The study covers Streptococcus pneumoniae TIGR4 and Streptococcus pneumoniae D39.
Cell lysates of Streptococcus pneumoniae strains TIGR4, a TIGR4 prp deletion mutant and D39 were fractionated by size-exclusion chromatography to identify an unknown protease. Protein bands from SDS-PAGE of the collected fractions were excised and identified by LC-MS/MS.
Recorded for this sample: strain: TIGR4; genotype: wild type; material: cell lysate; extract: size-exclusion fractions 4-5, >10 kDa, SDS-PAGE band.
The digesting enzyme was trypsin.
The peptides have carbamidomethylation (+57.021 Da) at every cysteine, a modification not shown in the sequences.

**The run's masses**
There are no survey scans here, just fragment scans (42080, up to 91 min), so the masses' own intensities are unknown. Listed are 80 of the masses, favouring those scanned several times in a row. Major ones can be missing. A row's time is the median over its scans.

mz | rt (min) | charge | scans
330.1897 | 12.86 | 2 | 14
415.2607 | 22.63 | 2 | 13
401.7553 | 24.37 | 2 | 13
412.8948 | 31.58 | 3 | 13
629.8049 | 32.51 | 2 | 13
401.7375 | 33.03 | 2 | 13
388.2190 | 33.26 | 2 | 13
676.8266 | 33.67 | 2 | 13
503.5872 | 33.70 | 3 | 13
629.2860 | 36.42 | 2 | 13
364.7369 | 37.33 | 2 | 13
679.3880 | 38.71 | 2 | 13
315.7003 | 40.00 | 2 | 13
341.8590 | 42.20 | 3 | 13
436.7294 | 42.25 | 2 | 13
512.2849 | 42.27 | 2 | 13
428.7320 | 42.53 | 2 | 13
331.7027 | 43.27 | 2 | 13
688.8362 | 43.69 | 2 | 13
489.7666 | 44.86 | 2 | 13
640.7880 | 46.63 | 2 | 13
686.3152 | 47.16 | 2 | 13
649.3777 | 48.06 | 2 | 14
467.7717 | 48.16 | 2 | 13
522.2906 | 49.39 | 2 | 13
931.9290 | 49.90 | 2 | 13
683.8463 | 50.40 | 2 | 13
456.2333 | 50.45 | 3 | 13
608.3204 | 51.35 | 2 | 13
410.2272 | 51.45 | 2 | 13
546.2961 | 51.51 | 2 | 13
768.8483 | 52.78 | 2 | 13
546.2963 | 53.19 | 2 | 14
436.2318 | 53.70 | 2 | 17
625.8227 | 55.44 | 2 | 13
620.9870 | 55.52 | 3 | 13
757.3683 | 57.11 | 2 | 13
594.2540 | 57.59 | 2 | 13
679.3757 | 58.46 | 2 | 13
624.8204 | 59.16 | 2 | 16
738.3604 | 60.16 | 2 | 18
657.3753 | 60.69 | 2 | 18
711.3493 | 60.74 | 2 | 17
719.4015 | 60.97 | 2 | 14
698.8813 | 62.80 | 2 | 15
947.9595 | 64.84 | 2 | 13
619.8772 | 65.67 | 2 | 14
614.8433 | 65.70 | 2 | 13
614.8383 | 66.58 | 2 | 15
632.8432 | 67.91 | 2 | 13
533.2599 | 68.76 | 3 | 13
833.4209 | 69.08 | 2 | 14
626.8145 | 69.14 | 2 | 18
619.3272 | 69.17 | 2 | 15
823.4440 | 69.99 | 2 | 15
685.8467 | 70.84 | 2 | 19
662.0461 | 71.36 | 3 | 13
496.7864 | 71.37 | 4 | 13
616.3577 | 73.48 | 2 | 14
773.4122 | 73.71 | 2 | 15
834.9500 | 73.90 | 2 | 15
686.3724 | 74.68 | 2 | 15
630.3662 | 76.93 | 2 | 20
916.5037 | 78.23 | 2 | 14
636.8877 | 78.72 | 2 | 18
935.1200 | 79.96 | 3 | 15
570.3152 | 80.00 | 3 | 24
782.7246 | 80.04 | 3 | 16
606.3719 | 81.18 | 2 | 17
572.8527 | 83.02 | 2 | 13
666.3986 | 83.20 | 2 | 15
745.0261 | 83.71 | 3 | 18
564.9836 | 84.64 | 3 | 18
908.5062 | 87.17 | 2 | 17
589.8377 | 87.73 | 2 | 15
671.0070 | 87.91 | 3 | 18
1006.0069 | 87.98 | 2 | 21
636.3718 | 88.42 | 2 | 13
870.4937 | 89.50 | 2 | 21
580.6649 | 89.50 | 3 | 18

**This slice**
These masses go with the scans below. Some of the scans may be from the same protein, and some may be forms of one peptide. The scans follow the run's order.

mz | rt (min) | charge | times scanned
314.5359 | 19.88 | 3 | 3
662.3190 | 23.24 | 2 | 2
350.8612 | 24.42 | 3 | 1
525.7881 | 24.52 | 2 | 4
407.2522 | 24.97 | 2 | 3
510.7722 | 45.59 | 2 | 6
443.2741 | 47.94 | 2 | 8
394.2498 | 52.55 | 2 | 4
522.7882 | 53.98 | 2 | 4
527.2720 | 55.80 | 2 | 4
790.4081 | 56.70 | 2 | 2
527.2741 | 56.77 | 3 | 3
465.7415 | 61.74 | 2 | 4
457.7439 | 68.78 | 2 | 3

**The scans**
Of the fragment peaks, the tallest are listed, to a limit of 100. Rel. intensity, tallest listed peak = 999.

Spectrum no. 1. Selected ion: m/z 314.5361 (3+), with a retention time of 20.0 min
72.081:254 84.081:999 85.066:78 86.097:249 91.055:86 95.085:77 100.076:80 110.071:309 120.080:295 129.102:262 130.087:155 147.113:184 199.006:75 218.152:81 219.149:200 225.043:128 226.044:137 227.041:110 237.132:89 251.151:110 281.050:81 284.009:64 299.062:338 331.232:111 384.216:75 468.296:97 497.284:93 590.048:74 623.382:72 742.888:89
Proposed peptides: {"KVFVHLAK": "99%"}
Protein: Aspartyl/glutamyl-tRNA(Asn/Gln) amidotransferase subunit B (gatB, Q04M42)
Fragment matches: 147.11 [y1 +K], 218.15 [y2 +A], 331.23 [y3 +L], 468.30 [y4 +H], 129.10 [y1-H2O], 130.09 [y1-NH3], 497.28 [internal-FVHL], 72.08 [V immonium], 84.08 [K-NH3 immonium], 86.10 [L/I immonium], 110.07 [H immonium], 120.08 [F immonium]

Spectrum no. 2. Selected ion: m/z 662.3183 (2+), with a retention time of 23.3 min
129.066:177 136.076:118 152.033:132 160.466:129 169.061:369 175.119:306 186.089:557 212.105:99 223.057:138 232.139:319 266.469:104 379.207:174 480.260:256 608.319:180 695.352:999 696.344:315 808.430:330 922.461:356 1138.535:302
Proposed peptides: {"GQTDNLSQTFGR": "99%"}
Protein: Sugar ABC transporter, permease protein, putative (SPD_0742, A0A0H2ZPB8)
Fragment matches: 175.12 [y1 +R], 232.14 [y2 +G], 379.21 [y3 +F], 480.26 [y4 +T], 608.32 [y5 +Q], 695.35 [y6 +S], 808.43 [y7 +L], 922.46 [y8 +N], 1138.54 [y10 +TD], 186.09 [b2 +GQ], 169.06 [b2-NH3]

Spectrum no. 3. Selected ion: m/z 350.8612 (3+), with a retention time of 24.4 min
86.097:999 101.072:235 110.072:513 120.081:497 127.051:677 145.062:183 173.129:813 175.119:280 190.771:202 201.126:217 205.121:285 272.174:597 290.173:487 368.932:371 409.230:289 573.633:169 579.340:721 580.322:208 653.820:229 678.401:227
Proposed peptides: {"GDSIVGLHPR": "99%"}
Protein: Sugar ABC transporter, ATP-binding protein (SP_0846, A0A0H2UPF8)
Fragment matches: 175.12 [y1 +R], 272.17 [y2 +P], 409.23 [y3 +H], 205.12 [y3++], 579.34 [y5 +GL], 290.17 [y5++], 678.40 [y6 +V], 145.06 [a2], 173.13 [internal-SI-CO], 201.13 [internal-SI], 86.10 [L/I immonium], 110.07 [H immonium]

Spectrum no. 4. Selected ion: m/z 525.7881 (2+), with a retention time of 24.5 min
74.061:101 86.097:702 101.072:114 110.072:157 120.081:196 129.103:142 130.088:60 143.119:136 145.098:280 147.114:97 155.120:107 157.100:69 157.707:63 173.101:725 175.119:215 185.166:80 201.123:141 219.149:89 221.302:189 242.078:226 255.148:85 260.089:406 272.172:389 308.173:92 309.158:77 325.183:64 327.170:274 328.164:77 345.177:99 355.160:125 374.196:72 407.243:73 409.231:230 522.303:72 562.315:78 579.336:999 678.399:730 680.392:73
Same neutral mass as scan 3, at another charge and at about the same time. Shared peaks include scan 3's y1, y2, y3, y5 and y6.
Proposed peptides: {"GDSIVGLHPR": "99%"}
Protein: Sugar ABC transporter, ATP-binding protein (SP_0846, A0A0H2UPF8)
Fragment matches: 175.12 [y1 +R], 272.17 [y2 +P], 409.23 [y3 +H], 579.34 [y5 +GL], 678.40 [y6 +V], 260.09 [b3 +GDS], 255.15 [y2-NH3], 562.32 [y5-NH3], 242.08 [b3-H2O], 355.16 [b4-H2O], 201.12 [internal-SI], 308.17 [internal-GLH], 407.24 [internal-VGLH], 86.10 [L/I immonium], 110.07 [H immonium]

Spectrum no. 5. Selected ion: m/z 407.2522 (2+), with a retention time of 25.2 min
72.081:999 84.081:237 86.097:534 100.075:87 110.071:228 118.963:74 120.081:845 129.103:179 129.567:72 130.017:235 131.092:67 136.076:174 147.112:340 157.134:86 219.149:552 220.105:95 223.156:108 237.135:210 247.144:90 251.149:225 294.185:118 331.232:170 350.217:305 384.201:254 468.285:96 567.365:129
Relative to scan 1, this peptide measures about 128.10 Da lighter. The peaks in common include scan 1's y1, y3 and y4.
Proposed peptides: {"VFVHLAK": "98%"}
Protein: Aspartyl/glutamyl-tRNA(Asn/Gln) amidotransferase subunit B (gatB, Q04M42)
Fragment matches: 147.11 [y1 +K], 331.23 [y3 +LA], 468.29 [y4 +H], 567.37 [y5 +V], 247.14 [b2 +VF], 129.10 [y1-H2O], 219.15 [a2], 223.16 [internal-HL-CO], 237.14 [internal-VH], 251.15 [internal-HL], 350.22 [internal-VHL], 384.20 [internal-FVH], 72.08 [V immonium], 84.08 [K-NH3 immonium], 86.10 [L/I immonium], 110.07 [H immonium], 120.08 [F immonium]

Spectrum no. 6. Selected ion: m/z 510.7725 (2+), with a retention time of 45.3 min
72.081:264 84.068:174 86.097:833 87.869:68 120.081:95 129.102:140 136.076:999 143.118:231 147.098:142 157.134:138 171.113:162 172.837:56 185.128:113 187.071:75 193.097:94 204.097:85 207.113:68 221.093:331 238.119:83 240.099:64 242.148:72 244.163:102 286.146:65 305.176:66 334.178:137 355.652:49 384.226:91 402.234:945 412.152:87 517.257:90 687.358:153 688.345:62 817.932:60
Proposed peptides: {"YGLAVDPSAK": "99%"}
Protein: Sugar ABC transporter, ATP-binding protein (SP_0846, A0A0H2UPF8)
Fragment matches: 305.18 [y3 +SAK], 402.23 [y4 +P], 517.26 [y5 +D], 687.36 [y7 +AV], 221.09 [b2 +YG], 334.18 [b3 +L], 129.10 [y1-H2O], 384.23 [y4-H2O], 193.10 [a2], 143.12 [internal-GL-CO], 157.13 [internal-LA-CO], 171.11 [internal-GL], 185.13 [internal-LA], 242.15 [internal-GLA], 72.08 [V immonium], 86.10 [L/I immonium], 136.08 [Y immonium]

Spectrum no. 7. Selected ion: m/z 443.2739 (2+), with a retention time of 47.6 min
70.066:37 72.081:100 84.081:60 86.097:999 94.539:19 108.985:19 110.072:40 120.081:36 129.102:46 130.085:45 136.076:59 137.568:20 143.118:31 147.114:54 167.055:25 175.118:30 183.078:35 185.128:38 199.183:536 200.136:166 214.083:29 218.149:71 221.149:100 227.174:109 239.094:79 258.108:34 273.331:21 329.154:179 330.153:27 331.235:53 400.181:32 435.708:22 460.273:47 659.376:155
Proposed peptides: {"LLAQELAK": "99%"}
Protein: Aspartyl/glutamyl-tRNA(Asn/Gln) amidotransferase subunit B (gatB, Q04M42)
Fragment matches: 147.11 [y1 +K], 218.15 [y2 +A], 331.24 [y3 +L], 460.27 [y4 +E], 659.38 [y6 +AQ], 227.17 [b2 +LL], 129.10 [y1-H2O], 130.09 [y1-NH3], 199.18 [a2], 185.13 [internal-LA], 258.11 [internal-QE], 84.08 [K-NH3 immonium], 86.10 [L/I immonium]

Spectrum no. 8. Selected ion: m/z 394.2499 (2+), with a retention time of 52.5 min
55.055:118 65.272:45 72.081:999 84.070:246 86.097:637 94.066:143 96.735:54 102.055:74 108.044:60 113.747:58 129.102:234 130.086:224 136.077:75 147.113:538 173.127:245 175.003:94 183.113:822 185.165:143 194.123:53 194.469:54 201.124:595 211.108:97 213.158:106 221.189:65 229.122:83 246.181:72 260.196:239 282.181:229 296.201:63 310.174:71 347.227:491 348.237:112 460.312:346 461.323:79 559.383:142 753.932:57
Proposed peptides: {"EVVLSIK": "90%"}
Protein: Sugar ABC transporter, ATP-binding protein (SP_0846, A0A0H2UPF8)
Fragment matches: 147.11 [y1 +K], 260.20 [y2 +I], 347.23 [y3 +S], 460.31 [y4 +L], 559.38 [y5 +V], 229.12 [b2 +EV], 129.10 [y1-H2O], 130.09 [y1-NH3], 211.11 [b2-H2O], 310.17 [b3-H2O], 102.06 [a1], 201.12 [a2], 185.17 [internal-VL-CO], 213.16 [internal-VL], 72.08 [V immonium], 86.10 [L/I immonium]

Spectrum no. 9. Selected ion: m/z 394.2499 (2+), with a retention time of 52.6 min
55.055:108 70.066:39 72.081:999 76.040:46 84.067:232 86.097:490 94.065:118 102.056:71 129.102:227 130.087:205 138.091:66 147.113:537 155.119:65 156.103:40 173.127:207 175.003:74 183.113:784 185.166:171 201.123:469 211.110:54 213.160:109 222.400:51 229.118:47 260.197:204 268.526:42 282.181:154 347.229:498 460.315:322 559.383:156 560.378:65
The same precursor as scan 8 and at about the same time. Shared peaks include that scan's b2, y1, y2, y3, y4 and y5.
Proposed peptides: {"EVVLSIK": "90%"}
Protein: Sugar ABC transporter, ATP-binding protein (SP_0846, A0A0H2UPF8)
Fragment matches: 147.11 [y1 +K], 260.20 [y2 +I], 347.23 [y3 +S], 460.32 [y4 +L], 559.38 [y5 +V], 229.12 [b2 +EV], 129.10 [y1-H2O], 130.09 [y1-NH3], 211.11 [b2-H2O], 102.06 [a1], 201.12 [a2], 185.17 [internal-VL-CO], 213.16 [internal-VL], 72.08 [V immonium], 86.10 [L/I immonium]

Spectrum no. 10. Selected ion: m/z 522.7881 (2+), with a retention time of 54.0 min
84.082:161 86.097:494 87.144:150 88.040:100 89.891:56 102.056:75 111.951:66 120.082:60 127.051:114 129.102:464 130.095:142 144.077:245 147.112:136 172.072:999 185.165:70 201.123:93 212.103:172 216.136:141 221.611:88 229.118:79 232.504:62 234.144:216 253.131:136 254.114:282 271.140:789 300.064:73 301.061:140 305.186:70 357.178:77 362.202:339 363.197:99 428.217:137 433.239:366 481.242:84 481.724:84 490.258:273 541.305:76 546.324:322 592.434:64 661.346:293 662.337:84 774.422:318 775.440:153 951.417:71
Proposed peptides: {"NGVLDIAGASK": "99%"}
Protein: Sugar ABC transporter, ATP-binding protein (SP_0846, A0A0H2UPF8)
Fragment matches: 147.11 [y1 +K], 234.14 [y2 +S], 305.19 [y3 +A], 362.20 [y4 +G], 433.24 [y5 +A], 546.32 [y6 +I], 661.35 [y7 +D], 774.42 [y8 +L], 172.07 [b2 +NG], 271.14 [b3 +V], 129.10 [y1-H2O], 216.14 [y2-H2O], 253.13 [b3-H2O], 254.11 [b3-NH3], 481.24 [b5-H2O], 144.08 [a2], 201.12 [internal-LD-CO], 229.12 [internal-LD], 357.18 [internal-DIAG], 84.08 [K-NH3 immonium], 86.10 [L/I immonium], 88.04 [D immonium]

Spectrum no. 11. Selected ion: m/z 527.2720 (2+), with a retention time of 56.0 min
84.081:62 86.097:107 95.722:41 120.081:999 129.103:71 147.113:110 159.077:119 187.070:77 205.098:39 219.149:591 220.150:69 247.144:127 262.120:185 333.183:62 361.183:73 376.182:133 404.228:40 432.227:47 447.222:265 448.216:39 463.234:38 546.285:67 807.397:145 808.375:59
Proposed peptides: {"VFGGFVANDK": "99%"}
Protein: Sugar ABC transporter, ATP-binding protein (SP_0846, A0A0H2UPF8)
Fragment matches: 147.11 [y1 +K], 376.18 [y3 +ND], 447.22 [y4 +A], 546.29 [y5 +V], 807.40 [y8 +GGF], 247.14 [b2 +VF], 361.18 [b4 +GG], 129.10 [y1-H2O], 219.15 [a2], 205.10 [internal-FG], 262.12 [internal-FGG], 84.08 [K-NH3 immonium], 120.08 [F immonium], 220.15 [a2 isotope]

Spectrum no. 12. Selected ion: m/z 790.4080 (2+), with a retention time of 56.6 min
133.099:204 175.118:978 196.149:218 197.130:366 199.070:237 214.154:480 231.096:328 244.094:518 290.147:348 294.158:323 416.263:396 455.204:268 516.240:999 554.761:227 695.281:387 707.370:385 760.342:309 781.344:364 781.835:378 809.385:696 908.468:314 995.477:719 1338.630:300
Proposed peptides: {"QITELSVGHVPEDR": "90%"}
Protein: Sugar ABC transporter, ATP-binding protein (SP_0846, A0A0H2UPF8)
Fragment matches: 175.12 [y1 +R], 290.15 [y2 +D], 516.24 [y4 +PE], 809.39 [y7 +GHV], 908.47 [y8 +V], 995.48 [y9 +S], 214.15 [a2], 197.13 [internal-VP], 231.10 [internal-TE]

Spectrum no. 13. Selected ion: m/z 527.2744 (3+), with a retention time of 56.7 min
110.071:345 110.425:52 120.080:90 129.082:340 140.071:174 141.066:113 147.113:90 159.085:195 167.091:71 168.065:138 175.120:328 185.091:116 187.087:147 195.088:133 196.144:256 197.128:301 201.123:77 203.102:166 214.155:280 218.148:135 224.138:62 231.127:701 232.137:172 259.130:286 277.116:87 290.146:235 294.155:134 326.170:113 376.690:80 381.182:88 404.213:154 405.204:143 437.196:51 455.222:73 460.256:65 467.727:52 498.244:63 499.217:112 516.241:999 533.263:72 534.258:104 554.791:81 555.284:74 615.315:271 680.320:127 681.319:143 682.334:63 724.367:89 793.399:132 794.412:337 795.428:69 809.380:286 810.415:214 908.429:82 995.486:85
The same neutral mass as scan 12, at another charge and at about the same time. The peaks in common include that scan's y1, y2, y4, y7 and y9.
Proposed peptides: {"QITELSVGHVPEDR": "99%"}
Protein: Sugar ABC transporter, ATP-binding protein (SP_0846, A0A0H2UPF8)
Fragment matches: 175.12 [y1 +R], 290.15 [y2 +D], 516.24 [y4 +PE], 615.32 [y5 +V], 376.69 [y6++ +H], 809.38 [y7 +G], 405.20 [y7++], 995.49 [y9 +SV], 498.24 [y9++], 554.79 [y10++ +L], 499.22 [y4-NH3], 224.14 [b2-H2O], 326.17 [b3-NH3], 455.22 [b4-NH3], 214.16 [a2], 294.16 [internal-VGH], 110.07 [H immonium]

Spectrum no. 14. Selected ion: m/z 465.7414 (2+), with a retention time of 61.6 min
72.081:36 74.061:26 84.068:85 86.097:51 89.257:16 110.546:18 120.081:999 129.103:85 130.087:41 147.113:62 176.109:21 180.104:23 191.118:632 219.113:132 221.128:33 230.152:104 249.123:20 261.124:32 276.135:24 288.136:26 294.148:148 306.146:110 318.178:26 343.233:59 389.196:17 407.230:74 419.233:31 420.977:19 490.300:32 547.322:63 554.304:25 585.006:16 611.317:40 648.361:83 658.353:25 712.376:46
Proposed peptides: {"AFTGFLM[+15.9949]K": "99%"}
Protein: Aspartyl/glutamyl-tRNA(Asn/Gln) amidotransferase subunit B (gatB, Q04M42)
Fragment matches: 147.11 [y1 +K], 294.15 [y2 +M[+15.9949]], 407.23 [y3 +L], 554.30 [y4 +F], 611.32 [y5 +G], 712.38 [y6 +T], 219.11 [b2 +AF], 129.10 [y1-H2O], 130.09 [y1-NH3], 230.15 [y2-CH4SO], 276.14 [y2-H2O], 343.23 [y3-CH4SO], 490.30 [y4-CH4SO], 547.32 [y5-CH4SO], 191.12 [a2], 221.13 [internal-FT-CO], 249.12 [internal-FT], 288.14 [internal-FTG-H2O], 306.15 [internal-FTG], 74.06 [T immonium], 86.10 [L/I immonium], 120.08 [F immonium]

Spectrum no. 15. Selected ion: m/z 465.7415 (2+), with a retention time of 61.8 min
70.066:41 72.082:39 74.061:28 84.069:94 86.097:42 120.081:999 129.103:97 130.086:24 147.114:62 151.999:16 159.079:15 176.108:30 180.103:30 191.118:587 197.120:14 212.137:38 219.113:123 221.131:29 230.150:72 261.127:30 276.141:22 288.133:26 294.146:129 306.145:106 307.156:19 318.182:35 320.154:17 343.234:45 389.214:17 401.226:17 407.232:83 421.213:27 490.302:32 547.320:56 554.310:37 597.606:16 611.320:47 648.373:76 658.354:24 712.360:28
Same precursor as scan 14 and at about the same time. Shared peaks include scan 14's b2, y1, y2, y3, y4, y5 and y6.
Proposed peptides: {"AFTGFLM[+15.9949]K": "99%"}
Protein: Aspartyl/glutamyl-tRNA(Asn/Gln) amidotransferase subunit B (gatB, Q04M42)
Fragment matches: 147.11 [y1 +K], 294.15 [y2 +M[+15.9949]], 407.23 [y3 +L], 554.31 [y4 +F], 611.32 [y5 +G], 712.36 [y6 +T], 219.11 [b2 +AF], 129.10 [y1-H2O], 130.09 [y1-NH3], 230.15 [y2-CH4SO], 343.23 [y3-CH4SO], 490.30 [y4-CH4SO], 547.32 [y5-CH4SO], 648.37 [y6-CH4SO], 421.21 [y7-H2O++], 191.12 [a2], 261.13 [internal-LM[+15.9949]], 288.13 [internal-FTG-H2O], 306.15 [internal-FTG], 318.18 [internal-GFL], 74.06 [T immonium], 86.10 [L/I immonium], 120.08 [F immonium]

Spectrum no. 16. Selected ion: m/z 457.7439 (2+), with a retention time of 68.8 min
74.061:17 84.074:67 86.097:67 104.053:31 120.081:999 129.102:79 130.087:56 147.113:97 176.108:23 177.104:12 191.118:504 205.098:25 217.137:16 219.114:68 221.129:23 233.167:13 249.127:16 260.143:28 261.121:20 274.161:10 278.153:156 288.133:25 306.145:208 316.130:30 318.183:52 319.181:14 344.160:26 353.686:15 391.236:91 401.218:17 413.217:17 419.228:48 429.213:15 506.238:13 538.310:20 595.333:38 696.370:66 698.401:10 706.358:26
Relative to scan 14, this peptide measures about 16.00 Da lighter. The peaks in common include that scan's b2 and y1. Moved by the same mass: that scan's y2 to 278.15, y3 to 391.24, y4 to 538.31, y5 to 595.33, y6 to 696.37.
Proposed peptides: {"AFTGFLMK": "99%"}
Protein: Aspartyl/glutamyl-tRNA(Asn/Gln) amidotransferase subunit B (gatB, Q04M42)
Fragment matches: 147.11 [y1 +K], 278.15 [y2 +M], 391.24 [y3 +L], 538.31 [y4 +F], 595.33 [y5 +G], 696.37 [y6 +T], 219.11 [b2 +AF], 129.10 [y1-H2O], 130.09 [y1-NH3], 260.14 [y2-H2O], 413.22 [y7-H2O++], 506.24 [b5-H2O], 191.12 [a2], 177.10 [internal-GF-CO], 205.10 [internal-GF], 288.13 [internal-FTG-H2O], 306.15 [internal-FTG], 318.18 [internal-GFL], 419.23 [internal-TGFL], 74.06 [T immonium], 86.10 [L/I immonium], 104.05 [M immonium], 120.08 [F immonium]

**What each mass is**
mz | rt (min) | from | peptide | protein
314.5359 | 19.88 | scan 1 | KVFVHLAK | gatB
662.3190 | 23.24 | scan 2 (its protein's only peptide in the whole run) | GQTDNLSQTFGR | Sugar ABC transporter, permease protein, putative (A0A0H2ZPB8) (rests on one peptide)
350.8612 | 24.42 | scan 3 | GDSIVGLHPR | Sugar ABC transporter, ATP-binding protein (A0A0H2UPF8)
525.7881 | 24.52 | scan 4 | GDSIVGLHPR | Sugar ABC transporter, ATP-binding protein (A0A0H2UPF8)
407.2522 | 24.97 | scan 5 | VFVHLAK | gatB
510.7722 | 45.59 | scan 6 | YGLAVDPSAK | Sugar ABC transporter, ATP-binding protein (A0A0H2UPF8)
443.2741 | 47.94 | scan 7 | LLAQELAK | gatB
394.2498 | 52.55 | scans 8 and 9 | EVVLSIK | Sugar ABC transporter, ATP-binding protein (A0A0H2UPF8)
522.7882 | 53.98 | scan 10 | NGVLDIAGASK | Sugar ABC transporter, ATP-binding protein (A0A0H2UPF8)
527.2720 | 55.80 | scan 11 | VFGGFVANDK | Sugar ABC transporter, ATP-binding protein (A0A0H2UPF8)
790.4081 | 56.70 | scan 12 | QITELSVGHVPEDR | Sugar ABC transporter, ATP-binding protein (A0A0H2UPF8)
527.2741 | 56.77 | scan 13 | QITELSVGHVPEDR | Sugar ABC transporter, ATP-binding protein (A0A0H2UPF8)
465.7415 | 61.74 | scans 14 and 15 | AFTGFLM[+15.9949]K | gatB
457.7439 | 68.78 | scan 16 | AFTGFLMK | gatB

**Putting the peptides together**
- Scans 1, 5, 7, 14, 15 and 16: 4 peptides of Aspartyl/glutamyl-tRNA(Asn/Gln) amidotransferase subunit B (gatB, Q04M42). These scans cover residues 390-397, 448-455 and 469-476 of its 480 residues.
- Scans 3, 4, 6, 8, 9, 10, 11, 12 and 13: 6 peptides of Sugar ABC transporter, ATP-binding protein (SP_0846, A0A0H2UPF8). These scans cover residues 15-24, 111-121, 130-139, 256-262 and 320-343 of its 511 residues.